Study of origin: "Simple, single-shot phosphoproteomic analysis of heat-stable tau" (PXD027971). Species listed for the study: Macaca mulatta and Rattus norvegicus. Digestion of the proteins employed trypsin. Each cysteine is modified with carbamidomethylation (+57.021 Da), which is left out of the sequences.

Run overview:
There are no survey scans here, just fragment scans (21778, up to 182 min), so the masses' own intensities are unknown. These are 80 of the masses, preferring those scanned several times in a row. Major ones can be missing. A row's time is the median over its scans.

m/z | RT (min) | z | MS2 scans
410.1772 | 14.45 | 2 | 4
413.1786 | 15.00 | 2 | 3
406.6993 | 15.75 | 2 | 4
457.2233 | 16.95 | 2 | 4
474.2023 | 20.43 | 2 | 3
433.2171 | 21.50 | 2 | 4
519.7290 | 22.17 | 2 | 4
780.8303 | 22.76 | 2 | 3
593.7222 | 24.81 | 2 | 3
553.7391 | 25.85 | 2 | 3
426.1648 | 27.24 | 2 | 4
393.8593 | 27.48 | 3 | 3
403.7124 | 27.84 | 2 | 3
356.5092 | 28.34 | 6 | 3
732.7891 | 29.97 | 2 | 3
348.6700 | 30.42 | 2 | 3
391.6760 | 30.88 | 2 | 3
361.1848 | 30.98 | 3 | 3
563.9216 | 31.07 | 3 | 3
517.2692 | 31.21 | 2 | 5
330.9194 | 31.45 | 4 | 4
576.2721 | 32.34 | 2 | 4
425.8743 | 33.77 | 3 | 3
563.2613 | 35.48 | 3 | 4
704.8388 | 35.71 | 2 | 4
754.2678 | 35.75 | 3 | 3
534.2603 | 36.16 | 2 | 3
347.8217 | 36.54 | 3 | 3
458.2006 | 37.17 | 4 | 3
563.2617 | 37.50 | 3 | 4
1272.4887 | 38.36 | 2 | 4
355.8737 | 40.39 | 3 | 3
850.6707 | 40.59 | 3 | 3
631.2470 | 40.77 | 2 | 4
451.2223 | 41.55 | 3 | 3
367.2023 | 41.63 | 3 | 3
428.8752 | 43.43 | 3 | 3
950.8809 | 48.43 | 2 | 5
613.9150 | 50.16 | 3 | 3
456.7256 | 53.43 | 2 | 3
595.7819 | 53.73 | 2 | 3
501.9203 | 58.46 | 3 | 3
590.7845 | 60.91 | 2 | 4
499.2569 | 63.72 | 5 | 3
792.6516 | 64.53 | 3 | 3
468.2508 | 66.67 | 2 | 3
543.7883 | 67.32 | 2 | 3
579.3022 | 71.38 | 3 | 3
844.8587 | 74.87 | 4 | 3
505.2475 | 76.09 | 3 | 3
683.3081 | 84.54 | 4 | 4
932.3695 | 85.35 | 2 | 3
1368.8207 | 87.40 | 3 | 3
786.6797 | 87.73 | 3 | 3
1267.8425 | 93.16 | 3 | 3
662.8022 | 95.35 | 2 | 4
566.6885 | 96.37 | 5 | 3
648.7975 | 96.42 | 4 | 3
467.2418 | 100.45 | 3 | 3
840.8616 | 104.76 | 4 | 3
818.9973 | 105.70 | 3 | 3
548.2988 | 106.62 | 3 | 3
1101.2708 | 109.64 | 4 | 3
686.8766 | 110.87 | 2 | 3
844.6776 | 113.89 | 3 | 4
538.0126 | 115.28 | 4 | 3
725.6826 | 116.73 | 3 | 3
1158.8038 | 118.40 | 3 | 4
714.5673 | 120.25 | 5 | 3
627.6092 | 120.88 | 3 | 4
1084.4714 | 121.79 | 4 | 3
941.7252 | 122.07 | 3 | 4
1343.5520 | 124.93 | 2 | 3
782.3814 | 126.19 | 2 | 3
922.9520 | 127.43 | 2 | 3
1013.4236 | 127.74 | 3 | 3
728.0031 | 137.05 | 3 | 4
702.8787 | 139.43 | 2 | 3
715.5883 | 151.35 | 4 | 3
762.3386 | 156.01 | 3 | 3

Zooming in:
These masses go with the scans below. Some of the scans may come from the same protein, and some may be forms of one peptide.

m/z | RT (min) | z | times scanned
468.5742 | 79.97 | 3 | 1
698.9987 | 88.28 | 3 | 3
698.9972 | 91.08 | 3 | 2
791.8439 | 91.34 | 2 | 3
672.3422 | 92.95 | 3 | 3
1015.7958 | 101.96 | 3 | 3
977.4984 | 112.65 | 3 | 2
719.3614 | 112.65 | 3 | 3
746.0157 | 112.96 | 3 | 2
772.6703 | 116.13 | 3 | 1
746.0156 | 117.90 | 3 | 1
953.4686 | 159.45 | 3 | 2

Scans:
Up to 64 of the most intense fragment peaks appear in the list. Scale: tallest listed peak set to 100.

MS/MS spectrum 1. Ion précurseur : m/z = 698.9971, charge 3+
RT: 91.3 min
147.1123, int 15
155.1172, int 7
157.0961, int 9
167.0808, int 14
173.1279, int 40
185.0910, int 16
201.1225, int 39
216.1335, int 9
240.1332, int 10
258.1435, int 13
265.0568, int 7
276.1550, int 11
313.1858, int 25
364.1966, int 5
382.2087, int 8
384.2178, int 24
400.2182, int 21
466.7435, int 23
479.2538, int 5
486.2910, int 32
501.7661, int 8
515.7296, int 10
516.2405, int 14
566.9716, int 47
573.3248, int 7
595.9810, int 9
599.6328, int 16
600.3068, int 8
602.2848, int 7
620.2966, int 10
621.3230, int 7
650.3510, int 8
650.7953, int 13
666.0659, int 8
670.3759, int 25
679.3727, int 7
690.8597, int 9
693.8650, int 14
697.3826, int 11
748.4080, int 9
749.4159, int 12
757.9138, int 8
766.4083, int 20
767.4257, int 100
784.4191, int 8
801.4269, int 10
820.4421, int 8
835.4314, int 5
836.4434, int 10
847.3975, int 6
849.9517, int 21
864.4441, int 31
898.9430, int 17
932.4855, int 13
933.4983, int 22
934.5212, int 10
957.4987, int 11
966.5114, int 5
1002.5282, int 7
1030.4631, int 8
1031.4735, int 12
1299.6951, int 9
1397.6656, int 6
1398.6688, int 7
Best candidate: LSPSKSPSLS[+79.9663]PS[+79.9663]PPSPLEK 95%
Protein: Microtubule-associated protein 1B (EGK_16567, G7MU92)
Fragment ions:
147.1123, int 15 y1
155.1172, int 7 ?
157.0961, int 9 internal SP-CO
167.0808, int 14 internal SP-H2O
173.1279, int 40 a2
185.0910, int 16 internal SP
201.1225, int 39 b2
216.1335, int 9 internal SK
240.1332, int 10 ?
258.1435, int 13 y2-H2O
265.0568, int 7 internal S[+79.9663]P
276.1550, int 11 y2
313.1858, int 25 internal PSK
364.1966, int 5 ?
382.2087, int 8 ?
384.2178, int 24 y7^2+
400.2182, int 21 internal SPSK
466.7435, int 23 ?
479.2538, int 5 ?
486.2910, int 32 y4
501.7661, int 8 ?
515.7296, int 10 ?
516.2405, int 14 y9^2+
566.9716, int 47 ?
573.3248, int 7 y5
595.9810, int 9 ?
599.6328, int 16 ?
600.3068, int 8 ?
602.2848, int 7 ?
620.2966, int 10 ?
621.3230, int 7 internal PPSPLE
650.3510, int 8 ?
650.7953, int 13 ?
666.0659, int 8 ?
670.3759, int 25 y6
679.3727, int 7 b7-H2O
690.8597, int 9 ?
693.8650, int 14 ?
697.3826, int 11 b7
748.4080, int 9 ?
749.4159, int 12 y7-H2O
757.9138, int 8 ?
766.4083, int 20 b8-H2O
767.4257, int 100 y7
784.4191, int 8 b8
801.4269, int 10 ?
820.4421, int 8 ?
835.4314, int 5 ?
836.4434, int 10 y8-H3PO4
847.3975, int 6 ?
849.9517, int 21 ?
864.4441, int 31 ?
898.9430, int 17 y17-H3PO4^2+
932.4855, int 13 ?
933.4983, int 22 y9-H3PO4
934.5212, int 10 ?
957.4987, int 11 ?
966.5114, int 5 b10-H3PO4
1002.5282, int 7 ?
1030.4631, int 8 ?
1031.4735, int 12 y9
1299.6951, int 9 ?
1397.6656, int 6 y13-H3PO4
1398.6688, int 7 y13-H3PO4 13C

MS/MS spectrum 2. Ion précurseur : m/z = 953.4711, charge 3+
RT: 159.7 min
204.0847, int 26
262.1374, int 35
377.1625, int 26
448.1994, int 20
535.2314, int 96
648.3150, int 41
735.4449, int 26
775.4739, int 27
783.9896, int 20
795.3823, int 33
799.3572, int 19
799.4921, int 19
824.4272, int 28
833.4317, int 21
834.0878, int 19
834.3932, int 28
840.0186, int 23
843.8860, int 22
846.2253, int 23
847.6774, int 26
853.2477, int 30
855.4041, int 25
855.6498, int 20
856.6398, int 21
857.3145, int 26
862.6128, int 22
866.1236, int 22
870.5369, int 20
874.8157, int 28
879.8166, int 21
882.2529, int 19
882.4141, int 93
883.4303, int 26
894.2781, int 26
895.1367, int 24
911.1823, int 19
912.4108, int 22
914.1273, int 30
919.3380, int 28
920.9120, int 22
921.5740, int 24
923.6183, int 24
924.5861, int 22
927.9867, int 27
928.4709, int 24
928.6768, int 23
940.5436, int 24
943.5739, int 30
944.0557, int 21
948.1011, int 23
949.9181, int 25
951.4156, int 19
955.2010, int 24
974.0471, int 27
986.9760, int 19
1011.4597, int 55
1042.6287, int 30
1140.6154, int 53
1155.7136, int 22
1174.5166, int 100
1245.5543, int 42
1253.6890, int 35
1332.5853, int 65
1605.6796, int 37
Best candidate: VLS[+79.9663]PLRSPPLIGSESAYESFLSADDK 75% or VLSPLRS[+79.9663]PPLIGSESAYESFLSADDK 25%
Protein: Microtubule-associated protein 1B (EGK_16567, G7MU92)
Fragment ions, assuming the first:
204.0847, int 26 ?
262.1374, int 35 y2
377.1625, int 26 y3
448.1994, int 20 y4
535.2314, int 96 y5
648.3150, int 41 y6
735.4449, int 26 b7-H3PO4
775.4739, int 27 ?
783.9896, int 20 ?
795.3823, int 33 y7
799.3572, int 19 ?
799.4921, int 19 ?
824.4272, int 28 ?
833.4317, int 21 ?
834.0878, int 19 ?
834.3932, int 28 ?
840.0186, int 23 ?
843.8860, int 22 ?
846.2253, int 23 ?
847.6774, int 26 ?
853.2477, int 30 ?
855.4041, int 25 ?
855.6498, int 20 ?
856.6398, int 21 ?
857.3145, int 26 ?
862.6128, int 22 ?
866.1236, int 22 ?
870.5369, int 20 ?
874.8157, int 28 ?
879.8166, int 21 ?
882.2529, int 19 ?
882.4141, int 93 y8
883.4303, int 26 ?
894.2781, int 26 ?
895.1367, int 24 ?
911.1823, int 19 ?
912.4108, int 22 ?
914.1273, int 30 ?
919.3380, int 28 ?
920.9120, int 22 ?
921.5740, int 24 ?
923.6183, int 24 ?
924.5861, int 22 ?
927.9867, int 27 ?
928.4709, int 24 ?
928.6768, int 23 ?
940.5436, int 24 ?
943.5739, int 30 ?
944.0557, int 21 ?
948.1011, int 23 ?
949.9181, int 25 ?
951.4156, int 19 ?
955.2010, int 24 ?
974.0471, int 27 ?
986.9760, int 19 ?
1011.4597, int 55 y9
1042.6287, int 30 b10-H3PO4
1140.6154, int 53 b10
1155.7136, int 22 b11-H3PO4
1174.5166, int 100 y10
1245.5543, int 42 y11
1253.6890, int 35 b11
1332.5853, int 65 y12
1605.6796, int 37 y15

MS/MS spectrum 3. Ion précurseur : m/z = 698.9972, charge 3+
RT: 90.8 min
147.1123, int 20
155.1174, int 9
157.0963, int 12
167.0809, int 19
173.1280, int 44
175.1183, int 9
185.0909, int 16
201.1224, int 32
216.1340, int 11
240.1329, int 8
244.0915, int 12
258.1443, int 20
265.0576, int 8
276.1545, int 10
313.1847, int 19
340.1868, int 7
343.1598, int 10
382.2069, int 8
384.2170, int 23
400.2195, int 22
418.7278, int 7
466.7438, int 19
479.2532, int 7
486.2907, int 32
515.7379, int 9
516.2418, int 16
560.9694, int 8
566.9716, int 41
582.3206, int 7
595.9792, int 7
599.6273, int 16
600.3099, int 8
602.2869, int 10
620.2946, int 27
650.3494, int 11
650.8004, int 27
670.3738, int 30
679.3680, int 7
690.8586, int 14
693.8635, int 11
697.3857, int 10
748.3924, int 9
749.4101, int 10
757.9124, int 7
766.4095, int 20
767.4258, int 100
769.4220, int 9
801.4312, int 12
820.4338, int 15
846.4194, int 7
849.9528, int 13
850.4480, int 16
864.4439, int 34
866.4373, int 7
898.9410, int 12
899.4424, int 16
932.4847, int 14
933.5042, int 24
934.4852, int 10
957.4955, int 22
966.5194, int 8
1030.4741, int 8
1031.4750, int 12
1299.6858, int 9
Best candidate: LSPSKSPSLS[+79.9663]PS[+79.9663]PPSPLEK 45% or LSPSKS[+79.9663]PSLSPS[+79.9663]PPSPLEK 30% or LSPSKSPS[+79.9663]LSPS[+79.9663]PPSPLEK 20% or LSPS[+79.9663]KSPSLSPS[+79.9663]PPSPLEK 5%
Protein: Microtubule-associated protein 1B (EGK_16567, G7MU92)
Fragment ions, assuming the first:
147.1123, int 20 y1
155.1174, int 9 ?
157.0963, int 12 internal SP-CO
167.0809, int 19 internal SP-H2O
173.1280, int 44 a2
175.1183, int 9 ?
185.0909, int 16 internal SP
201.1224, int 32 b2
216.1340, int 11 internal SK
240.1329, int 8 ?
244.0915, int 12 ?
258.1443, int 20 y2-H2O
265.0576, int 8 internal S[+79.9663]P
276.1545, int 10 y2
313.1847, int 19 internal PSK
340.1868, int 7 b7-H2O^2+
343.1598, int 10 ?
382.2069, int 8 ?
384.2170, int 23 y7^2+
400.2195, int 22 internal SPSK
418.7278, int 7 y8-H3PO4^2+
466.7438, int 19 ?
479.2532, int 7 ?
486.2907, int 32 y4
515.7379, int 9 ?
516.2418, int 16 y9^2+
560.9694, int 8 ?
566.9716, int 41 ?
582.3206, int 7 b6-H2O
595.9792, int 7 ?
599.6273, int 16 ?
600.3099, int 8 ?
602.2869, int 10 ?
620.2946, int 27 ?
650.3494, int 11 ?
650.8004, int 27 ?
670.3738, int 30 y6
679.3680, int 7 b7-H2O
690.8586, int 14 ?
693.8635, int 11 ?
697.3857, int 10 b7
748.3924, int 9 ?
749.4101, int 10 y7-H2O
757.9124, int 7 ?
766.4095, int 20 b8-H2O
767.4258, int 100 y7
769.4220, int 9 ?
801.4312, int 12 ?
820.4338, int 15 ?
846.4194, int 7 ?
849.9528, int 13 ?
850.4480, int 16 ?
864.4439, int 34 ?
866.4373, int 7 ?
898.9410, int 12 y17-H3PO4^2+
899.4424, int 16 y17-H3PO4^2+ 13C
932.4847, int 14 ?
933.5042, int 24 y9-H3PO4
934.4852, int 10 ?
957.4955, int 22 ?
966.5194, int 8 b10-H3PO4
1030.4741, int 8 ?
1031.4750, int 12 y9
1299.6858, int 9 ?

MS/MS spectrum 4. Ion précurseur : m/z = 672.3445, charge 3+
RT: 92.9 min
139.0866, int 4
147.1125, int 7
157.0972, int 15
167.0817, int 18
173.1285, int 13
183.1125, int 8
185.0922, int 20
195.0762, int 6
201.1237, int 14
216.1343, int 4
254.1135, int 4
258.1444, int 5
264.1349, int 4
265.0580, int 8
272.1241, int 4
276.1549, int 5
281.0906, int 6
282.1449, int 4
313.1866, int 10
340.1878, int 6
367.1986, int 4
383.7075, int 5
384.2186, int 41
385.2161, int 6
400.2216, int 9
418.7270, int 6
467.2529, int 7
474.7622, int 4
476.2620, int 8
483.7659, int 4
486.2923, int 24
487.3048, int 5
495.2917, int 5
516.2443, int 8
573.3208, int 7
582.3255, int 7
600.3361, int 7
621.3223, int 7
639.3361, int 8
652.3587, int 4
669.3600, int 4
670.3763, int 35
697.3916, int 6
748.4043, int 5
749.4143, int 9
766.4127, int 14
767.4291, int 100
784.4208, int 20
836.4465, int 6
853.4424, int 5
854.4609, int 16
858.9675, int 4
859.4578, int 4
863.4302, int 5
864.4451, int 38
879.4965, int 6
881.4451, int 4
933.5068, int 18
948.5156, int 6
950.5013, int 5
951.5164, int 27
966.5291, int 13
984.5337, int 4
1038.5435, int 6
Relative to scan 1, the neutral mass is about 79.96 Da lighter. The peaks in common include scan 1's b7, y1, y2, y4, y5, y6, y7 and y7^2+. Moved by the same mass, divided by the ion's charge: that scan's y9 to 951.5164, y9^2+ to 476.2620.
Best candidate: LSPSKSPS[+79.9663]LSPSPPSPLEK 55% or LSPSKSPSLS[+79.9663]PSPPSPLEK 35% or LSPSKS[+79.9663]PSLSPSPPSPLEK 5%
Protein: Microtubule-associated protein 1B (EGK_16567, G7MU92)
Fragment ions, assuming the first:
139.0866, int 4 ?
147.1125, int 7 y1
157.0972, int 15 internal SP-CO
167.0817, int 18 internal SP-H2O
173.1285, int 13 a2
183.1125, int 8 b2-H2O
185.0922, int 20 internal SP
195.0762, int 6 ?
201.1237, int 14 b2
216.1343, int 4 internal SK
254.1135, int 4 internal SPS-H2O
258.1444, int 5 y2-H2O
264.1349, int 4 internal PSP-H2O
265.0580, int 8 internal PS[+79.9663]
272.1241, int 4 internal SPS
276.1549, int 5 y2
281.0906, int 6 internal S[+79.9663]L
282.1449, int 4 internal PSP
313.1866, int 10 internal PSK
340.1878, int 6 b7-H2O^2+
367.1986, int 4 b4-H2O
383.7075, int 5 b8-H3PO4^2+
384.2186, int 41 y7^2+
385.2161, int 6 ?
400.2216, int 9 internal SPSK
418.7270, int 6 y8-H2O^2+
467.2529, int 7 y9-H2O^2+
474.7622, int 4 ?
476.2620, int 8 y9^2+
483.7659, int 4 b10-H3PO4^2+
486.2923, int 24 y4
487.3048, int 5 ?
495.2917, int 5 b5-H2O
516.2443, int 8 ?
573.3208, int 7 y5
582.3255, int 7 b6-H2O
600.3361, int 7 b6
621.3223, int 7 internal PPSPLE
639.3361, int 8 ?
652.3587, int 4 y6-H2O
669.3600, int 4 ?
670.3763, int 35 y6
697.3916, int 6 b7
748.4043, int 5 ?
749.4143, int 9 y7-H2O
766.4127, int 14 b8-H3PO4
767.4291, int 100 y7
784.4208, int 20 ?
836.4465, int 6 y8-H2O
853.4424, int 5 ?
854.4609, int 16 y8
858.9675, int 4 y17-H3PO4^2+
859.4578, int 4 ?
863.4302, int 5 ?
864.4451, int 38 ?
879.4965, int 6 b9-H3PO4
881.4451, int 4 ?
933.5068, int 18 y9-H2O
948.5156, int 6 ?
950.5013, int 5 ?
951.5164, int 27 y9
966.5291, int 13 b10-H3PO4
984.5337, int 4 ?
1038.5435, int 6 y10

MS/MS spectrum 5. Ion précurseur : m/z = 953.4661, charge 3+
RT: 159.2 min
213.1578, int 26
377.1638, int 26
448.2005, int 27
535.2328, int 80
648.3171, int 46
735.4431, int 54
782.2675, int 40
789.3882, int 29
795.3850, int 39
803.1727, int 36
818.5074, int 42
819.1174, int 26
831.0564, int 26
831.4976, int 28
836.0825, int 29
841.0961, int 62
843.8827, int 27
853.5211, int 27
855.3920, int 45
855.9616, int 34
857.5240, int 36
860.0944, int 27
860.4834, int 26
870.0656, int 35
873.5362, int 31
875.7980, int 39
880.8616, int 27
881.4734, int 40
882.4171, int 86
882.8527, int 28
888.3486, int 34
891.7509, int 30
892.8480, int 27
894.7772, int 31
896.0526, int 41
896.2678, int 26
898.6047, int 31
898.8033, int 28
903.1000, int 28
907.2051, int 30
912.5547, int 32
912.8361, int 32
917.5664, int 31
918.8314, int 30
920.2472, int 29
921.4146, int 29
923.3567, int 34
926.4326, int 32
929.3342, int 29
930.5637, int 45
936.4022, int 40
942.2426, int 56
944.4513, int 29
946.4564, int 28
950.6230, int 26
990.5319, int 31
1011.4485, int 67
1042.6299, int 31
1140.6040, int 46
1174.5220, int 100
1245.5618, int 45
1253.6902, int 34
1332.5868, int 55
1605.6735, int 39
Best candidate: VLS[+79.9663]PLRSPPLIGSESAYESFLSADDK 50% or VLSPLRS[+79.9663]PPLIGSESAYESFLSADDK 50%
Protein: Microtubule-associated protein 1B (EGK_16567, G7MU92)
Fragment ions, assuming the first:
213.1578, int 26 b2
377.1638, int 26 y3
448.2005, int 27 y4
535.2328, int 80 y5
648.3171, int 46 y6
735.4431, int 54 b7-H3PO4
782.2675, int 40 ?
789.3882, int 29 ?
795.3850, int 39 y7
803.1727, int 36 ?
818.5074, int 42 ?
819.1174, int 26 ?
831.0564, int 26 ?
831.4976, int 28 ?
836.0825, int 29 ?
841.0961, int 62 ?
843.8827, int 27 ?
853.5211, int 27 ?
855.3920, int 45 ?
855.9616, int 34 ?
857.5240, int 36 ?
860.0944, int 27 ?
860.4834, int 26 ?
870.0656, int 35 ?
873.5362, int 31 ?
875.7980, int 39 ?
880.8616, int 27 ?
881.4734, int 40 ?
882.4171, int 86 y8
882.8527, int 28 ?
888.3486, int 34 ?
891.7509, int 30 ?
892.8480, int 27 ?
894.7772, int 31 ?
896.0526, int 41 ?
896.2678, int 26 ?
898.6047, int 31 ?
898.8033, int 28 ?
903.1000, int 28 ?
907.2051, int 30 ?
912.5547, int 32 ?
912.8361, int 32 ?
917.5664, int 31 ?
918.8314, int 30 ?
920.2472, int 29 ?
921.4146, int 29 ?
923.3567, int 34 ?
926.4326, int 32 ?
929.3342, int 29 ?
930.5637, int 45 ?
936.4022, int 40 ?
942.2426, int 56 ?
944.4513, int 29 ?
946.4564, int 28 ?
950.6230, int 26 ?
990.5319, int 31 ?
1011.4485, int 67 y9
1042.6299, int 31 b10-H3PO4
1140.6040, int 46 b10
1174.5220, int 100 y10
1245.5618, int 45 y11
1253.6902, int 34 b11
1332.5868, int 55 y12
1605.6735, int 39 y15

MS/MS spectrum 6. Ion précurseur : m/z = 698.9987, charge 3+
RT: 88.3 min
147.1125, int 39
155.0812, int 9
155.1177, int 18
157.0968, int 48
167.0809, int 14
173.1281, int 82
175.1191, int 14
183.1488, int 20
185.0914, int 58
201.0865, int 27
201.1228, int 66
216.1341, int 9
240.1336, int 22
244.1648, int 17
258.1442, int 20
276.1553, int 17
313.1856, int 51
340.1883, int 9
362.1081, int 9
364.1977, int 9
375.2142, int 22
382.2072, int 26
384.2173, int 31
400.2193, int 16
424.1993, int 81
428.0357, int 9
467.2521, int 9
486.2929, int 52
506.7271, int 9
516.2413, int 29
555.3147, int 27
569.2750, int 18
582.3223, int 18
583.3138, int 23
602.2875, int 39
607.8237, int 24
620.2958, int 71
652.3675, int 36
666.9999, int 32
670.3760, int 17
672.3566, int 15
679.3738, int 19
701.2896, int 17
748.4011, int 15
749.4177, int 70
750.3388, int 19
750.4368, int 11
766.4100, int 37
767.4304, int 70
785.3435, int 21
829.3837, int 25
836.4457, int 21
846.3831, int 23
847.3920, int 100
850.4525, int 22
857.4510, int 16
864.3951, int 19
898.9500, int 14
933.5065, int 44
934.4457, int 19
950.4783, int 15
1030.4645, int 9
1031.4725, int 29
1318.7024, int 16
Same precursor as scan 1, but 3 min earlier. A modification may sit on another residue here, which would move the fragments between the two sites. The peaks in common include that scan's b2, y1, y2, y4, y9 and y9^2+.
Best candidate: LSPSKS[+79.9663]PSLSPSPPS[+79.9663]PLEK 75% or LSPS[+79.9663]KSPSLSPSPPS[+79.9663]PLEK 15%
Protein: Microtubule-associated protein 1B (EGK_16567, G7MU92)
Fragment ions, assuming the first:
147.1125, int 39 y1
155.0812, int 9 ?
155.1177, int 18 ?
157.0968, int 48 internal SP-CO
167.0809, int 14 internal SP-H2O
173.1281, int 82 a2
175.1191, int 14 ?
183.1488, int 20 ?
185.0914, int 58 internal SP
201.0865, int 27 ?
201.1228, int 66 b2
216.1341, int 9 internal SK
240.1336, int 22 ?
244.1648, int 17 ?
258.1442, int 20 y2-H2O
276.1553, int 17 y2
313.1856, int 51 internal PSK
340.1883, int 9 b7-H3PO4^2+
362.1081, int 9 internal PPS[+79.9663]
364.1977, int 9 ?
375.2142, int 22 y7-H3PO4^2+
382.2072, int 26 ?
384.2173, int 31 ?
400.2193, int 16 internal SPSK
424.1993, int 81 y7^2+
428.0357, int 9 ?
467.2521, int 9 y9-H3PO4^2+
486.2929, int 52 y4
506.7271, int 9 ?
516.2413, int 29 y9^2+
555.3147, int 27 y5-H3PO4
569.2750, int 18 ?
582.3223, int 18 b6-H3PO4
583.3138, int 23 ?
602.2875, int 39 ?
607.8237, int 24 ?
620.2958, int 71 ?
652.3675, int 36 y6-H3PO4
666.9999, int 32 ?
670.3760, int 17 ?
672.3566, int 15 ?
679.3738, int 19 b7-H3PO4
701.2896, int 17 internal PPS[+79.9663]PLE
748.4011, int 15 ?
749.4177, int 70 y7-H3PO4
750.3388, int 19 y6
750.4368, int 11 ?
766.4100, int 37 b8-H3PO4
767.4304, int 70 ?
785.3435, int 21 ?
829.3837, int 25 y7-H2O
836.4457, int 21 y8-H3PO4
846.3831, int 23 b8-H2O
847.3920, int 100 y7
850.4525, int 22 ?
857.4510, int 16 ?
864.3951, int 19 b8
898.9500, int 14 y17-H3PO4^2+
933.5065, int 44 y9-H3PO4
934.4457, int 19 ?
950.4783, int 15 ?
1030.4645, int 9 ?
1031.4725, int 29 y9
1318.7024, int 16 ?

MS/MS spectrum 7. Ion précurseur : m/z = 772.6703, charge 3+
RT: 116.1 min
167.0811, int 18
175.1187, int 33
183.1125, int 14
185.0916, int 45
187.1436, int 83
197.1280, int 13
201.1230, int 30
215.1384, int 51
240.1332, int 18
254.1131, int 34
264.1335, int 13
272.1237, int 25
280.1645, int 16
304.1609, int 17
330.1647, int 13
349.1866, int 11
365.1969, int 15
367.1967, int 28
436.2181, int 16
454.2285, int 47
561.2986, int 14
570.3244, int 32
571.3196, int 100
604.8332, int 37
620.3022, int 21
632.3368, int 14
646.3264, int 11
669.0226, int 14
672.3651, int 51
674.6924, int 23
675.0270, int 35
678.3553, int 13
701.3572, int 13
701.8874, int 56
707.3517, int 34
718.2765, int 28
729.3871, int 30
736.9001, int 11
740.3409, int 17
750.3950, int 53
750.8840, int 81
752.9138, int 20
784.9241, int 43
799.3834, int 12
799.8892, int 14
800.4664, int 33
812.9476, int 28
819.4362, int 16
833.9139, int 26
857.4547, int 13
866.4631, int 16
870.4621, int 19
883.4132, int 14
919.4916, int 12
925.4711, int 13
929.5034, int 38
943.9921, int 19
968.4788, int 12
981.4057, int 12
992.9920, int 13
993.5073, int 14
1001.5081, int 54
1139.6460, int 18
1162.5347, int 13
Best candidate: SPSLS[+79.9663]PS[+79.9663]PPS[+79.9663]PIEKTPLGER 45% or SPSLS[+79.9663]PS[+79.9663]PPS[+79.9663]PLEKTPLGER 45%
Protein: Microtubule-associated protein 1B (EGK_16567, G7MU92)
Fragment ions, assuming the first:
167.0811, int 18 b2-H2O
175.1187, int 33 y1
183.1125, int 14 internal SL-H2O
185.0916, int 45 b2
187.1436, int 83 ?
197.1280, int 13 ?
201.1230, int 30 internal SL
215.1384, int 51 ?
240.1332, int 18 ?
254.1131, int 34 b3-H2O
264.1335, int 13 ?
272.1237, int 25 b3
280.1645, int 16 ?
304.1609, int 17 y2
330.1647, int 13 ?
349.1866, int 11 ?
365.1969, int 15 ?
367.1967, int 28 b4-H2O
436.2181, int 16 ?
454.2285, int 47 b5-H3PO4
561.2986, int 14 ?
570.3244, int 32 y10^2+
571.3196, int 100 y5
604.8332, int 37 y11-H3PO4^2+
620.3022, int 21 ?
632.3368, int 14 ?
646.3264, int 11 ?
669.0226, int 14 ?
672.3651, int 51 y6
674.6924, int 23 ?
675.0270, int 35 ?
678.3553, int 13 ?
701.3572, int 13 ?
701.8874, int 56 y13-H3PO4^2+
707.3517, int 34 ?
718.2765, int 28 b7-H3PO4
729.3871, int 30 ?
736.9001, int 11 ?
740.3409, int 17 ?
750.3950, int 53 ?
750.8840, int 81 ?
752.9138, int 20 ?
784.9241, int 43 ?
799.3834, int 12 ?
799.8892, int 14 ?
800.4664, int 33 y7
812.9476, int 28 ?
819.4362, int 16 ?
833.9139, int 26 y15-H3PO4^2+
857.4547, int 13 ?
866.4631, int 16 ?
870.4621, int 19 ?
883.4132, int 14 ?
919.4916, int 12 ?
925.4711, int 13 ?
929.5034, int 38 y8
943.9921, int 19 ?
968.4788, int 12 ?
981.4057, int 12 ?
992.9920, int 13 ?
993.5073, int 14 ?
1001.5081, int 54 ?
1139.6460, int 18 y10
1162.5347, int 13 ?

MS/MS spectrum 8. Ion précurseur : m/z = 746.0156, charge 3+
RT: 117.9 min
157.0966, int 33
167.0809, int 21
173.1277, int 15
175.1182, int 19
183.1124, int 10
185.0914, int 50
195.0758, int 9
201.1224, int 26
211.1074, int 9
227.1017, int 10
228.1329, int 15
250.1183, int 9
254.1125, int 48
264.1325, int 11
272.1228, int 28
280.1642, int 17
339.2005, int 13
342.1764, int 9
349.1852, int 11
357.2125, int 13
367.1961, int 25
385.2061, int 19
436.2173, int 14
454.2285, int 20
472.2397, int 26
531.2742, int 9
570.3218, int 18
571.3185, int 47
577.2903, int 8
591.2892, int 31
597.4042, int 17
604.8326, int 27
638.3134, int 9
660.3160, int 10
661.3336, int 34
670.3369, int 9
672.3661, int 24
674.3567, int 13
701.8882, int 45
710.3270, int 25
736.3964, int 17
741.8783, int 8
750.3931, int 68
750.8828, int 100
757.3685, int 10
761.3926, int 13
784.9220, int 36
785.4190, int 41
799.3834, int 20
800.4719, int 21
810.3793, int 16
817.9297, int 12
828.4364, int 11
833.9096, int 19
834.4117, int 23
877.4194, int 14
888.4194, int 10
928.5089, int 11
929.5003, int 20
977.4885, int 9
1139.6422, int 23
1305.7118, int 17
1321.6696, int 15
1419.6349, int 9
Best candidate: SPSLSPS[+79.9663]PPS[+79.9663]PIEKTPLGER 98%
Protein: Microtubule-associated protein 1B (EGK_16567, G7MU92)
Fragment ions:
157.0966, int 33 a2
167.0809, int 21 b2-H2O
173.1277, int 15 internal SL-CO
175.1182, int 19 y1
183.1124, int 10 internal SL-H2O
185.0914, int 50 b2
195.0758, int 9 ?
201.1224, int 26 internal SL
211.1074, int 9 ?
227.1017, int 10 ?
228.1329, int 15 ?
250.1183, int 9 ?
254.1125, int 48 b3-H2O
264.1325, int 11 ?
272.1228, int 28 b3
280.1642, int 17 ?
339.2005, int 13 ?
342.1764, int 9 ?
349.1852, int 11 ?
357.2125, int 13 a4
367.1961, int 25 b4-H2O
385.2061, int 19 b4
436.2173, int 14 ?
454.2285, int 20 b5-H2O
472.2397, int 26 b5
531.2742, int 9 ?
570.3218, int 18 y10^2+
571.3185, int 47 y5
577.2903, int 8 ?
591.2892, int 31 ?
597.4042, int 17 ?
604.8326, int 27 y11-H3PO4^2+
638.3134, int 9 b7-H3PO4
660.3160, int 10 ?
661.3336, int 34 ?
670.3369, int 9 ?
672.3661, int 24 y6
674.3567, int 13 ?
701.8882, int 45 y13-H3PO4^2+
710.3270, int 25 ?
736.3964, int 17 ?
741.8783, int 8 y13-H2O^2+
750.3931, int 68 ?
750.8828, int 100 y13^2+
757.3685, int 10 ?
761.3926, int 13 ?
784.9220, int 36 ?
785.4190, int 41 ?
799.3834, int 20 ?
800.4719, int 21 ?
810.3793, int 16 ?
817.9297, int 12 ?
828.4364, int 11 ?
833.9096, int 19 y15-H3PO4^2+
834.4117, int 23 y15-H3PO4^2+ 13C
877.4194, int 14 y16-H3PO4^2+
888.4194, int 10 ?
928.5089, int 11 ?
929.5003, int 20 y8
977.4885, int 9 y18-H3PO4^2+
1139.6422, int 23 y10
1305.7118, int 17 y12-H3PO4
1321.6696, int 15 ?
1419.6349, int 9 ?

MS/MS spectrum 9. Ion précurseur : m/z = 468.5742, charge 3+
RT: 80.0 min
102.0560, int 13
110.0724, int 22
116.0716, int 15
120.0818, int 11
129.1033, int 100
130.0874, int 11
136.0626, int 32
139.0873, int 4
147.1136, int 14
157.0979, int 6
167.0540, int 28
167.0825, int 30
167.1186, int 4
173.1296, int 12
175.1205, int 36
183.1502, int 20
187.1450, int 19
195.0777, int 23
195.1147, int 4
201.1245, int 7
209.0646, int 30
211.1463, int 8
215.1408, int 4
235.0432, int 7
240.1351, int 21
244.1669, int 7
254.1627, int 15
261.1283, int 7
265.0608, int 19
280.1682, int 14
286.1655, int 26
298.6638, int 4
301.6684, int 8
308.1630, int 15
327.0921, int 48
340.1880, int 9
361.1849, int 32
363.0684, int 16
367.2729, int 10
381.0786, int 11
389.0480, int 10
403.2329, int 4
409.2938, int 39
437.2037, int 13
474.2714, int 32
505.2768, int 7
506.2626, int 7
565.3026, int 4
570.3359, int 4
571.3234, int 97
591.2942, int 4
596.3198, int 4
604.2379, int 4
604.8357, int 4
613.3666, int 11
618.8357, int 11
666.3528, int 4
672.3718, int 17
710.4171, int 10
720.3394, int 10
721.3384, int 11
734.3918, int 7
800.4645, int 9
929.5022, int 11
Best candidate: PS[+79.9663]PIEKTPLGER 50% or PS[+79.9663]PLEKTPLGER 50%
Protein: Microtubule-associated protein 1B (EGK_16567, G7MU92)
Fragment ions, assuming the first:
102.0560, int 13 immonium E
110.0724, int 22 ?
116.0716, int 15 ?
120.0818, int 11 ?
129.1033, int 100 ?
130.0874, int 11 ?
136.0626, int 32 ?
139.0873, int 4 ?
147.1136, int 14 ?
157.0979, int 6 ?
167.0540, int 28 ?
167.0825, int 30 b2-H3PO4
167.1186, int 4 ?
173.1296, int 12 ?
175.1205, int 36 y1
183.1502, int 20 ?
187.1450, int 19 ?
195.0777, int 23 ?
195.1147, int 4 ?
201.1245, int 7 ?
209.0646, int 30 ?
211.1463, int 8 ?
215.1408, int 4 ?
235.0432, int 7 ?
240.1351, int 21 ?
244.1669, int 7 ?
254.1627, int 15 ?
261.1283, int 7 ?
265.0608, int 19 b2
280.1682, int 14 ?
286.1655, int 26 y5^2+
298.6638, int 4 ?
301.6684, int 8 ?
308.1630, int 15 ?
327.0921, int 48 ?
340.1880, int 9 internal PIE
361.1849, int 32 y3
363.0684, int 16 ?
367.2729, int 10 ?
381.0786, int 11 ?
389.0480, int 10 ?
403.2329, int 4 ?
409.2938, int 39 ?
437.2037, int 13 ?
474.2714, int 32 y4
505.2768, int 7 ?
506.2626, int 7 b5-H3PO4
565.3026, int 4 ?
570.3359, int 4 y10^2+
571.3234, int 97 y5
591.2942, int 4 ?
596.3198, int 4 ?
604.2379, int 4 b5
604.8357, int 4 y11-H3PO4^2+
613.3666, int 11 ?
618.8357, int 11 ?
666.3528, int 4 ?
672.3718, int 17 y6
710.4171, int 10 ?
720.3394, int 10 ?
721.3384, int 11 ?
734.3918, int 7 ?
800.4645, int 9 y7
929.5022, int 11 y8

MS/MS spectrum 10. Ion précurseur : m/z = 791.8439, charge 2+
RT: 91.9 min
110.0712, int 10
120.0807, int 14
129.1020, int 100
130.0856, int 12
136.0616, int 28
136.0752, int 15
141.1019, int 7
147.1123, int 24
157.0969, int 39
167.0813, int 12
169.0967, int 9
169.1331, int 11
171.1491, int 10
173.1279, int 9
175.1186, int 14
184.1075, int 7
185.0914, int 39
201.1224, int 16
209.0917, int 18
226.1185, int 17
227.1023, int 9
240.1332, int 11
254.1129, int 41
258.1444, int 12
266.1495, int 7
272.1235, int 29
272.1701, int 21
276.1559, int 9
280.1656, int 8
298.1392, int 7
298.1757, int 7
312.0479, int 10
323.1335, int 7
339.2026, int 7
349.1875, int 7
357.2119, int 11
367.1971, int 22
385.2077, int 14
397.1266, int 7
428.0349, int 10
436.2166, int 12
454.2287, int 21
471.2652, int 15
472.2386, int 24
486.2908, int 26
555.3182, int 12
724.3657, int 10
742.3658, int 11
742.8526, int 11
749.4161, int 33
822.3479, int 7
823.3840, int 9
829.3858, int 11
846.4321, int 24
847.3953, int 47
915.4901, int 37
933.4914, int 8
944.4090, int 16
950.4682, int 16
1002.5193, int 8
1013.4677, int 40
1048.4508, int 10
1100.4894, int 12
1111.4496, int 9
Best candidate: SPSLSPS[+79.9663]PPS[+79.9663]PIEK 50% or SPSLSPS[+79.9663]PPS[+79.9663]PLEK 50%
Protein: Microtubule-associated protein 1B (EGK_16567, G7MU92)
Fragment ions, assuming the first:
110.0712, int 10 ?
120.0807, int 14 ?
129.1020, int 100 y1-H2O
130.0856, int 12 y1-NH3
136.0616, int 28 ?
136.0752, int 15 ?
141.1019, int 7 ?
147.1123, int 24 y1
157.0969, int 39 a2
167.0813, int 12 b2-H2O
169.0967, int 9 ?
169.1331, int 11 ?
171.1491, int 10 ?
173.1279, int 9 internal SL-CO
175.1186, int 14 ?
184.1075, int 7 ?
185.0914, int 39 b2
201.1224, int 16 internal SL
209.0917, int 18 ?
226.1185, int 17 ?
227.1023, int 9 ?
240.1332, int 11 ?
254.1129, int 41 b3-H2O
258.1444, int 12 y2-H2O
266.1495, int 7 ?
272.1235, int 29 b3
272.1701, int 21 ?
276.1559, int 9 y2
280.1656, int 8 internal PSL-H2O
298.1392, int 7 ?
298.1757, int 7 internal PSL
312.0479, int 10 ?
323.1335, int 7 ?
339.2026, int 7 ?
349.1875, int 7 ?
357.2119, int 11 a4
367.1971, int 22 b4-H2O
385.2077, int 14 b4
397.1266, int 7 ?
428.0349, int 10 ?
436.2166, int 12 ?
454.2287, int 21 b5-H2O
471.2652, int 15 ?
472.2386, int 24 b5
486.2908, int 26 y4
555.3182, int 12 y5-H3PO4
724.3657, int 10 ?
742.3658, int 11 ?
742.8526, int 11 prec-H3PO4^2+
749.4161, int 33 y7-H3PO4
822.3479, int 7 ?
823.3840, int 9 ?
829.3858, int 11 y7-H2O
846.4321, int 24 ?
847.3953, int 47 y7
915.4901, int 37 ?
933.4914, int 8 ?
944.4090, int 16 ?
950.4682, int 16 ?
1002.5193, int 8 ?
1013.4677, int 40 y9-H3PO4
1048.4508, int 10 ?
1100.4894, int 12 ?
1111.4496, int 9 y9

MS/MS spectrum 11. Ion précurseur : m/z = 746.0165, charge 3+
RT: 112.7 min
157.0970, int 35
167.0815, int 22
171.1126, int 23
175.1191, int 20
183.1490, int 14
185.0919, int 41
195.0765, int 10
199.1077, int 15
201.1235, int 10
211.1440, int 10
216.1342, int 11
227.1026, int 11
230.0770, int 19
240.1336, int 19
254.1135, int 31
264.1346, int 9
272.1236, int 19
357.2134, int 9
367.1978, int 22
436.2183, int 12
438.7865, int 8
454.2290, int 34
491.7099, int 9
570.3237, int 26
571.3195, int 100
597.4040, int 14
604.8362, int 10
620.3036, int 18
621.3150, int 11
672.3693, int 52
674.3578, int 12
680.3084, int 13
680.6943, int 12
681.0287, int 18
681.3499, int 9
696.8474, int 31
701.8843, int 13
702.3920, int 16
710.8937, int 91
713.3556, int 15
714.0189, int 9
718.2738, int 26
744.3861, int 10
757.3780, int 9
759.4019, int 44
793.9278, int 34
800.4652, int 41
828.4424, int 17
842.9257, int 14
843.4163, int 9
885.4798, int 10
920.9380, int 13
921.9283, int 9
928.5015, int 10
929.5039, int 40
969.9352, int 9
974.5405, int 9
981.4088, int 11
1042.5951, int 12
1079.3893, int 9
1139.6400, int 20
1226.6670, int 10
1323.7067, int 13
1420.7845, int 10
Same precursor as scan 8, but 5 min earlier. A modification may sit on another residue here, which would move the fragments between the two sites. The peaks in common include that scan's b2, b3, y1, y5, y6, y8, y10 and y10^2+.
Best candidate: SPSLS[+79.9663]PS[+79.9663]PPSPIEKTPLGER 90%
Protein: Microtubule-associated protein 1B (EGK_16567, G7MU92)
Fragment ions:
157.0970, int 35 a2
167.0815, int 22 b2-H2O
171.1126, int 23 internal LG
175.1191, int 20 y1
183.1490, int 14 internal PI-CO
185.0919, int 41 b2
195.0765, int 10 ?
199.1077, int 15 internal TP
201.1235, int 10 internal SL
211.1440, int 10 internal PI
216.1342, int 11 ?
227.1026, int 11 ?
230.0770, int 19 ?
240.1336, int 19 ?
254.1135, int 31 b3-H2O
264.1346, int 9 ?
272.1236, int 19 b3
357.2134, int 9 ?
367.1978, int 22 b4-H2O
436.2183, int 12 ?
438.7865, int 8 ?
454.2290, int 34 b5-H3PO4
491.7099, int 9 ?
570.3237, int 26 y10^2+
571.3195, int 100 y5
597.4040, int 14 ?
604.8362, int 10 y11-H2O^2+
620.3036, int 18 ?
621.3150, int 11 ?
672.3693, int 52 y6
674.3578, int 12 ?
680.3084, int 13 ?
680.6943, int 12 ?
681.0287, int 18 ?
681.3499, int 9 ?
696.8474, int 31 ?
701.8843, int 13 y13-H2O^2+
702.3920, int 16 y13-H2O^2+ 13C
710.8937, int 91 y13^2+
713.3556, int 15 prec-H3PO4^3+
714.0189, int 9 ?
718.2738, int 26 b7-H3PO4
744.3861, int 10 ?
757.3780, int 9 ?
759.4019, int 44 ?
793.9278, int 34 y15-H3PO4^2+
800.4652, int 41 y7
828.4424, int 17 ?
842.9257, int 14 y15^2+
843.4163, int 9 ?
885.4798, int 10 ?
920.9380, int 13 ?
921.9283, int 9 ?
928.5015, int 10 ?
929.5039, int 40 y8
969.9352, int 9 ?
974.5405, int 9 ?
981.4088, int 11 ?
1042.5951, int 12 y9
1079.3893, int 9 b10-H2O
1139.6400, int 20 y10
1226.6670, int 10 y11
1323.7067, int 13 ?
1420.7845, int 10 y13

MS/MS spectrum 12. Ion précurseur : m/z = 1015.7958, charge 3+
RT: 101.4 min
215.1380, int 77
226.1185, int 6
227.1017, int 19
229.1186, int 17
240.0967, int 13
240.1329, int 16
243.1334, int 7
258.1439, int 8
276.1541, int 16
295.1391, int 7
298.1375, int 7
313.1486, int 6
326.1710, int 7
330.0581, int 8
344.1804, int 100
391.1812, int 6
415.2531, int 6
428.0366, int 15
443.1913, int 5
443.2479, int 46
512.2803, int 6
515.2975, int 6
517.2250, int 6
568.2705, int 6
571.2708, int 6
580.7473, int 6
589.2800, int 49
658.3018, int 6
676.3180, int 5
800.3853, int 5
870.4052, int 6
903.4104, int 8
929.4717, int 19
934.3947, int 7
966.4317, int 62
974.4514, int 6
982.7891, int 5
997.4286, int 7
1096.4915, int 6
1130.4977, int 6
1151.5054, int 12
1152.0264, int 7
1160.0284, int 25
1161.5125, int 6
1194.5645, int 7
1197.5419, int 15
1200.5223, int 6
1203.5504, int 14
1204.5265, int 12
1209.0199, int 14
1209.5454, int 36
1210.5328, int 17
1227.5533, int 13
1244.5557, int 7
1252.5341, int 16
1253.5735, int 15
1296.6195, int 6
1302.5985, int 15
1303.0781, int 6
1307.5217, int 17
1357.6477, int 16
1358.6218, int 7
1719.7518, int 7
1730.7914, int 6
Best candidate: TLEVVSPSQSVTGSAGHTPYYQS[+79.9663]PTDEK 35% or TLEVVSPSQSVTGSAGHT[+79.9663]PYYQSPTDEK 30% or TLEVVSPSQSVTGS[+79.9663]AGHTPYYQSPTDEK 10%
Protein: Microtubule-associated protein 1B (EGK_16567, G7MU92), if the peptide is right
Fragment ions, assuming the first:
215.1380, int 77 b2
226.1185, int 6 ?
227.1017, int 19 ?
229.1186, int 17 internal EV
240.0967, int 13 ?
240.1329, int 16 ?
243.1334, int 7 internal LE
258.1439, int 8 y2-H2O
276.1541, int 16 y2
295.1391, int 7 internal PSQ-H2O
298.1375, int 7 ?
313.1486, int 6 internal PSQ
326.1710, int 7 b3-H2O
330.0581, int 8 ?
344.1804, int 100 b3
391.1812, int 6 y3
415.2531, int 6 a4
428.0366, int 15 ?
443.1913, int 5 ?
443.2479, int 46 b4
512.2803, int 6 ?
515.2975, int 6 ?
517.2250, int 6 ?
568.2705, int 6 ?
571.2708, int 6 y5-H2O
580.7473, int 6 ?
589.2800, int 49 y5
658.3018, int 6 y6-H3PO4
676.3180, int 5 ?
800.3853, int 5 ?
870.4052, int 6 ?
903.4104, int 8 ?
929.4717, int 19 ?
934.3947, int 7 ?
966.4317, int 62 ?
974.4514, int 6 ?
982.7891, int 5 ?
997.4286, int 7 ?
1096.4915, int 6 ?
1130.4977, int 6 ?
1151.5054, int 12 ?
1152.0264, int 7 ?
1160.0284, int 25 y22-H3PO4^2+
1161.5125, int 6 ?
1194.5645, int 7 ?
1197.5419, int 15 ?
1200.5223, int 6 ?
1203.5504, int 14 y23-H3PO4^2+
1204.5265, int 12 ?
1209.0199, int 14 y22^2+
1209.5454, int 36 y10-H3PO4
1210.5328, int 17 ?
1227.5533, int 13 ?
1244.5557, int 7 ?
1252.5341, int 16 y23^2+
1253.5735, int 15 ?
1296.6195, int 6 ?
1302.5985, int 15 y25-H3PO4^2+
1303.0781, int 6 ?
1307.5217, int 17 y10
1357.6477, int 16 ?
1358.6218, int 7 ?
1719.7518, int 7 y16-H3PO4
1730.7914, int 6 ?

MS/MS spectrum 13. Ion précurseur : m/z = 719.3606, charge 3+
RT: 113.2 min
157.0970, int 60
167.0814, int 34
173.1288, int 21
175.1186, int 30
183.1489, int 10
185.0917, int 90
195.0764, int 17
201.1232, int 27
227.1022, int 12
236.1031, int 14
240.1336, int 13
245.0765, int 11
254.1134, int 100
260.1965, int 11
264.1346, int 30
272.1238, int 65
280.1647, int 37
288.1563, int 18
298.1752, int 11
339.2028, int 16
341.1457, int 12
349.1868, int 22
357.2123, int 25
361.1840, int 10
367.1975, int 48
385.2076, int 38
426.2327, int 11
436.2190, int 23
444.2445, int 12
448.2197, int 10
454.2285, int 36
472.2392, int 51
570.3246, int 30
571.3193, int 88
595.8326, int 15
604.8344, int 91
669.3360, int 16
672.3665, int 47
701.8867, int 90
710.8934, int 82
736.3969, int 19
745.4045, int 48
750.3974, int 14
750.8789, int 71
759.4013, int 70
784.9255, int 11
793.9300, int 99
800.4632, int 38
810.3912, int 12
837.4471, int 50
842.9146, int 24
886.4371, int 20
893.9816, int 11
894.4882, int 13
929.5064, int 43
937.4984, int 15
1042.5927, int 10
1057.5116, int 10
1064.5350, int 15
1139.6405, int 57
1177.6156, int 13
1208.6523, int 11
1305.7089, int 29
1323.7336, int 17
Relative to scan 8, this peptide measures about 79.97 Da lighter. The peaks in common include that scan's b5, y1, y5, y6, y8, y10, y10^2+ and y13^2+.
Best candidate: SPSLSPSPPS[+79.9663]PIEKTPLGER 98%
Protein: Microtubule-associated protein 1B (EGK_16567, G7MU92)
Fragment ions:
157.0970, int 60 a2
167.0814, int 34 b2-H2O
173.1288, int 21 internal SL-CO
175.1186, int 30 y1
183.1489, int 10 ?
185.0917, int 90 b2
195.0764, int 17 ?
201.1232, int 27 internal SL
227.1022, int 12 ?
236.1031, int 14 ?
240.1336, int 13 ?
245.0765, int 11 ?
254.1134, int 100 b3-H2O
260.1965, int 11 ?
264.1346, int 30 ?
272.1238, int 65 b3
280.1647, int 37 internal PSL-H2O
288.1563, int 18 internal SLS
298.1752, int 11 internal PSL
339.2028, int 16 ?
341.1457, int 12 ?
349.1868, int 22 ?
357.2123, int 25 a4
361.1840, int 10 y3
367.1975, int 48 b4-H2O
385.2076, int 38 b4
426.2327, int 11 ?
436.2190, int 23 ?
444.2445, int 12 a5
448.2197, int 10 ?
454.2285, int 36 b5-H2O
472.2392, int 51 b5
570.3246, int 30 y10^2+
571.3193, int 88 y5
595.8326, int 15 ?
604.8344, int 91 y11-H3PO4^2+
669.3360, int 16 ?
672.3665, int 47 y6
701.8867, int 90 y13-H3PO4^2+
710.8934, int 82 ?
736.3969, int 19 ?
745.4045, int 48 y14-H3PO4^2+
750.3974, int 14 ?
750.8789, int 71 y13^2+
759.4013, int 70 ?
784.9255, int 11 ?
793.9300, int 99 y15-H3PO4^2+
800.4632, int 38 y7
810.3912, int 12 ?
837.4471, int 50 y16-H3PO4^2+
842.9146, int 24 y15^2+
886.4371, int 20 y16^2+
893.9816, int 11 y17-H3PO4^2+
894.4882, int 13 y17-H3PO4^2+ 13C
929.5064, int 43 y8
937.4984, int 15 y18-H3PO4^2+
1042.5927, int 10 y9
1057.5116, int 10 ?
1064.5350, int 15 ?
1139.6405, int 57 y10
1177.6156, int 13 ?
1208.6523, int 11 y11-H3PO4
1305.7089, int 29 y12-H3PO4
1323.7336, int 17 ?

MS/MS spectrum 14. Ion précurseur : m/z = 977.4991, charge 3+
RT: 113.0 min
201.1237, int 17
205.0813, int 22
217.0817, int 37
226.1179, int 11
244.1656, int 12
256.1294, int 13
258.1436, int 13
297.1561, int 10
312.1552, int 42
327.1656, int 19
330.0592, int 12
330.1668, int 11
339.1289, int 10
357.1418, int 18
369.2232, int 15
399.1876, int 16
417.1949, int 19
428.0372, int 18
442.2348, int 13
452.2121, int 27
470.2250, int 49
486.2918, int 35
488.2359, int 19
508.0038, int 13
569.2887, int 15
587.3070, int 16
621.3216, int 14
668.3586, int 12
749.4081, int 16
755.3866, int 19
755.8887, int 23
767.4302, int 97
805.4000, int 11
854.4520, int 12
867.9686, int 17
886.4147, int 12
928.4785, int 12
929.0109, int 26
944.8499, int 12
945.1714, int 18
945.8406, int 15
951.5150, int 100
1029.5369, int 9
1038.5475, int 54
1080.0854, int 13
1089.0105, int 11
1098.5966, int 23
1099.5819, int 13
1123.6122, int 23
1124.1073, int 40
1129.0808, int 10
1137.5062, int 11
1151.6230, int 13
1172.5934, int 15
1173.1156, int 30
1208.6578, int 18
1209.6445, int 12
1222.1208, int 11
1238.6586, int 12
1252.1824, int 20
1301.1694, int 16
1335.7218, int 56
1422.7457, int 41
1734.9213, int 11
Best candidate: DTISAVSGGKLS[+79.9663]PSKSPSLSPSPPSPLEK 99%
Protein: Microtubule-associated protein 1B (EGK_16567, G7MU92)
Fragment ions:
201.1237, int 17 internal IS
205.0813, int 22 ?
217.0817, int 37 b2
226.1179, int 11 ?
244.1656, int 12 ?
256.1294, int 13 ?
258.1436, int 13 y2-H2O
297.1561, int 10 ?
312.1552, int 42 b3-H2O
327.1656, int 19 ?
330.0592, int 12 ?
330.1668, int 11 b3
339.1289, int 10 ?
357.1418, int 18 ?
369.2232, int 15 ?
399.1876, int 16 b4-H2O
417.1949, int 19 b4
428.0372, int 18 ?
442.2348, int 13 ?
452.2121, int 27 ?
470.2250, int 49 b5-H2O
486.2918, int 35 y4
488.2359, int 19 b5
508.0038, int 13 ?
569.2887, int 15 b6-H2O
587.3070, int 16 b6
621.3216, int 14 internal PPSPLE
668.3586, int 12 y13^2+
749.4081, int 16 y7-H2O
755.3866, int 19 ?
755.8887, int 23 ?
767.4302, int 97 y7
805.4000, int 11 ?
854.4520, int 12 y8
867.9686, int 17 y17^2+
886.4147, int 12 ?
928.4785, int 12 ?
929.0109, int 26 ?
944.8499, int 12 prec-H3PO4^3+
945.1714, int 18 ?
945.8406, int 15 ?
951.5150, int 100 y9
1029.5369, int 9 ?
1038.5475, int 54 y10
1080.0854, int 13 y22-H3PO4^2+
1089.0105, int 11 ?
1098.5966, int 23 b12-H3PO4
1099.5819, int 13 ?
1123.6122, int 23 y23-H3PO4^2+
1124.1073, int 40 y23-H3PO4^2+ 13C
1129.0808, int 10 y22^2+
1137.5062, int 11 ?
1151.6230, int 13 y11
1172.5934, int 15 y23^2+
1173.1156, int 30 ?
1208.6578, int 18 y25-H3PO4^2+
1209.6445, int 12 ?
1222.1208, int 11 y24^2+
1238.6586, int 12 y12
1252.1824, int 20 y26-H3PO4^2+
1301.1694, int 16 y26^2+
1335.7218, int 56 y13
1422.7457, int 41 y14
1734.9213, int 11 y17

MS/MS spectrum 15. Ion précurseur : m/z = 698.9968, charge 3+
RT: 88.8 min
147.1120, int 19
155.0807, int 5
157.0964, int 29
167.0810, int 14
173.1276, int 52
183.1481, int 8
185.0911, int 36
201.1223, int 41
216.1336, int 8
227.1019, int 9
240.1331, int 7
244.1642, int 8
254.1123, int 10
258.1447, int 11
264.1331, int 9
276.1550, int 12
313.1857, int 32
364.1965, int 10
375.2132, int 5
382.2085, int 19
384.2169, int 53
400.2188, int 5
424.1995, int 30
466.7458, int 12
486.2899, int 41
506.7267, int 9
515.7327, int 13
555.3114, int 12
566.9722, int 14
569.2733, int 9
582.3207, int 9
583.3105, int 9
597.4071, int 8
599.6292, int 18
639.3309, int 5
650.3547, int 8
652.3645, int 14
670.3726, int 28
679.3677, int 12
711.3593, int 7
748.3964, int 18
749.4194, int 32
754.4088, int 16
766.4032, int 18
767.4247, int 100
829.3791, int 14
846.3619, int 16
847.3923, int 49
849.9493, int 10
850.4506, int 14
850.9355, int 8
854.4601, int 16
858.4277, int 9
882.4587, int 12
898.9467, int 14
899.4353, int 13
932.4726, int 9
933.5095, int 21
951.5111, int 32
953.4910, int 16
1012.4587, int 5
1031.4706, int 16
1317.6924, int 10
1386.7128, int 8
The same precursor as scan 1, but 3 min earlier. A modification may sit on another residue here, which would move the fragments between the two sites. The peaks in common include that scan's b2, y1, y2, y4, y6, y7 and y7^2+.
Best candidate: LSPSKS[+79.9663]PSLS[+79.9663]PSPPSPLEK 70% or LSPS[+79.9663]KSPSLS[+79.9663]PSPPSPLEK 15%
Protein: Microtubule-associated protein 1B (EGK_16567, G7MU92)
Fragment ions, assuming the first:
147.1120, int 19 y1
155.0807, int 5 ?
157.0964, int 29 internal SP-CO
167.0810, int 14 internal SP-H2O
173.1276, int 52 a2
183.1481, int 8 ?
185.0911, int 36 internal SP
201.1223, int 41 b2
216.1336, int 8 internal SK
227.1019, int 9 ?
240.1331, int 7 ?
244.1642, int 8 ?
254.1123, int 10 ?
258.1447, int 11 y2-H2O
264.1331, int 9 ?
276.1550, int 12 y2
313.1857, int 32 internal PSK
364.1965, int 10 ?
375.2132, int 5 y7-H2O^2+
382.2085, int 19 ?
384.2169, int 53 y7^2+
400.2188, int 5 internal SPSK
424.1995, int 30 ?
466.7458, int 12 ?
486.2899, int 41 y4
506.7267, int 9 ?
515.7327, int 13 ?
555.3114, int 12 y5-H2O
566.9722, int 14 ?
569.2733, int 9 ?
582.3207, int 9 b6-H3PO4
583.3105, int 9 ?
597.4071, int 8 ?
599.6292, int 18 ?
639.3309, int 5 ?
650.3547, int 8 ?
652.3645, int 14 y6-H2O
670.3726, int 28 y6
679.3677, int 12 b7-H3PO4
711.3593, int 7 ?
748.3964, int 18 ?
749.4194, int 32 y7-H2O
754.4088, int 16 ?
766.4032, int 18 b8-H3PO4
767.4247, int 100 y7
829.3791, int 14 ?
846.3619, int 16 ?
847.3923, int 49 ?
849.9493, int 10 ?
850.4506, int 14 ?
850.9355, int 8 ?
854.4601, int 16 y8
858.4277, int 9 ?
882.4587, int 12 ?
898.9467, int 14 y17-H3PO4^2+
899.4353, int 13 ?
932.4726, int 9 ?
933.5095, int 21 ?
951.5111, int 32 y9
953.4910, int 16 ?
1012.4587, int 5 ?
1031.4706, int 16 ?
1317.6924, int 10 y13-H3PO4
1386.7128, int 8 ?

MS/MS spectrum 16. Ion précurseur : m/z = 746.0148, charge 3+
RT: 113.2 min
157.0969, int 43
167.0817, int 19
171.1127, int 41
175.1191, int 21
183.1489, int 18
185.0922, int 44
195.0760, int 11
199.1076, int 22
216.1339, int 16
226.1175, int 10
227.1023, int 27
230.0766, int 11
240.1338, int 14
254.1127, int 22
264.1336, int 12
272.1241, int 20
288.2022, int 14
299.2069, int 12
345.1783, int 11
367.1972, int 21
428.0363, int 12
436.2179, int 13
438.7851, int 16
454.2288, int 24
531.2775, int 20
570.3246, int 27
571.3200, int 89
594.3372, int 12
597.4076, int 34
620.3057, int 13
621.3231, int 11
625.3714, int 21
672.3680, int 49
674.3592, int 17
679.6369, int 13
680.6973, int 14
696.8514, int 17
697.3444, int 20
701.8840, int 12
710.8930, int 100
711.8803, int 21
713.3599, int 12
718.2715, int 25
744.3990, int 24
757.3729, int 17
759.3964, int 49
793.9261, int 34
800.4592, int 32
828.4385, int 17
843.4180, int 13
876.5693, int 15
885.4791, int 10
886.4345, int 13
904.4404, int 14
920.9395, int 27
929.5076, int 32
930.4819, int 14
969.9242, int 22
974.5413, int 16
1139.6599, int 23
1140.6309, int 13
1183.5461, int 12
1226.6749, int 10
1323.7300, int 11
The same precursor as scan 8, but 5 min earlier. A modification may sit on another residue here, which would move the fragments between the two sites. Shared peaks include that scan's b2, b3, y1, y5, y6, y8 and y10^2+.
Best candidate: SPSLS[+79.9663]PS[+79.9663]PPSPIEKTPLGER 60% or S[+79.9663]PSLSPS[+79.9663]PPSPIEKTPLGER 20% or SPS[+79.9663]LSPS[+79.9663]PPSPIEKTPLGER 15%
Protein: Microtubule-associated protein 1B (EGK_16567, G7MU92)
Fragment ions, assuming the first:
157.0969, int 43 a2
167.0817, int 19 b2-H2O
171.1127, int 41 internal LG
175.1191, int 21 y1
183.1489, int 18 ?
185.0922, int 44 b2
195.0760, int 11 ?
199.1076, int 22 internal TP
216.1339, int 16 ?
226.1175, int 10 ?
227.1023, int 27 ?
230.0766, int 11 ?
240.1338, int 14 ?
254.1127, int 22 b3-H2O
264.1336, int 12 ?
272.1241, int 20 b3
288.2022, int 14 ?
299.2069, int 12 ?
345.1783, int 11 ?
367.1972, int 21 b4-H2O
428.0363, int 12 ?
436.2179, int 13 ?
438.7851, int 16 ?
454.2288, int 24 b5-H3PO4
531.2775, int 20 ?
570.3246, int 27 y10^2+
571.3200, int 89 y5
594.3372, int 12 ?
597.4076, int 34 ?
620.3057, int 13 ?
621.3231, int 11 internal PPSPIE
625.3714, int 21 ?
672.3680, int 49 y6
674.3592, int 17 ?
679.6369, int 13 ?
680.6973, int 14 ?
696.8514, int 17 ?
697.3444, int 20 ?
701.8840, int 12 y13-H2O^2+
710.8930, int 100 y13^2+
711.8803, int 21 ?
713.3599, int 12 prec-H3PO4^3+
718.2715, int 25 ?
744.3990, int 24 ?
757.3729, int 17 ?
759.3964, int 49 ?
793.9261, int 34 y15-H3PO4^2+
800.4592, int 32 y7
828.4385, int 17 ?
843.4180, int 13 ?
876.5693, int 15 ?
885.4791, int 10 ?
886.4345, int 13 ?
904.4404, int 14 ?
920.9395, int 27 ?
929.5076, int 32 y8
930.4819, int 14 ?
969.9242, int 22 ?
974.5413, int 16 ?
1139.6599, int 23 ?
1140.6309, int 13 ?
1183.5461, int 12 ?
1226.6749, int 10 y11
1323.7300, int 11 y12

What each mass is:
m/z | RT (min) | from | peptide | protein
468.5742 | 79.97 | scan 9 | PS[+79.9663]PIEKTPLGER (I or L uncertain) | Microtubule-associated protein 1B (G7MU92)
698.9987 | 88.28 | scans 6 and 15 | LSPSKS[+79.9663]PSLSPSPPS[+79.9663]PLEK (site uncertain) | Microtubule-associated protein 1B (G7MU92)
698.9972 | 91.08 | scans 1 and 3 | LSPSKSPSLS[+79.9663]PS[+79.9663]PPSPLEK | Microtubule-associated protein 1B (G7MU92)
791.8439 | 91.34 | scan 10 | SPSLSPS[+79.9663]PPS[+79.9663]PIEK (I or L uncertain) | Microtubule-associated protein 1B (G7MU92)
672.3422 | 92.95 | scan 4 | LSPSKSPS[+79.9663]LSPSPPSPLEK (site uncertain) | Microtubule-associated protein 1B (G7MU92)
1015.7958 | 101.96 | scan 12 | TLEVVSPSQSVTGSAGHTPYYQS[+79.9663]PTDEK (only a guess) | Microtubule-associated protein 1B (G7MU92), if the peptide is right
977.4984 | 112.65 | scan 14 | DTISAVSGGKLS[+79.9663]PSKSPSLSPSPPSPLEK | Microtubule-associated protein 1B (G7MU92)
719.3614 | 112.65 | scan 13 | SPSLSPSPPS[+79.9663]PIEKTPLGER | Microtubule-associated protein 1B (G7MU92)
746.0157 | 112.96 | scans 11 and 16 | SPSLS[+79.9663]PS[+79.9663]PPSPIEKTPLGER | Microtubule-associated protein 1B (G7MU92)
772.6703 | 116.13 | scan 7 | SPSLS[+79.9663]PS[+79.9663]PPS[+79.9663]PIEKTPLGER (I or L uncertain) | Microtubule-associated protein 1B (G7MU92)
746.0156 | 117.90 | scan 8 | SPSLSPS[+79.9663]PPS[+79.9663]PIEKTPLGER | Microtubule-associated protein 1B (G7MU92)
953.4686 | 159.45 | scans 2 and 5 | VLS[+79.9663]PLRSPPLIGSESAYESFLSADDK (site uncertain) | Microtubule-associated protein 1B (G7MU92)

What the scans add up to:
- Scans 1, 2, 3, 4, 5, 6, 7, 8, 9, 10, 11, 13, 14, 15 and 16: 6 peptides of Microtubule-associated protein 1B (EGK_16567, G7MU92). These scans cover residues 1241-1275 and 1394-1419 of its 2468 residues. Scan 12 may belong here too.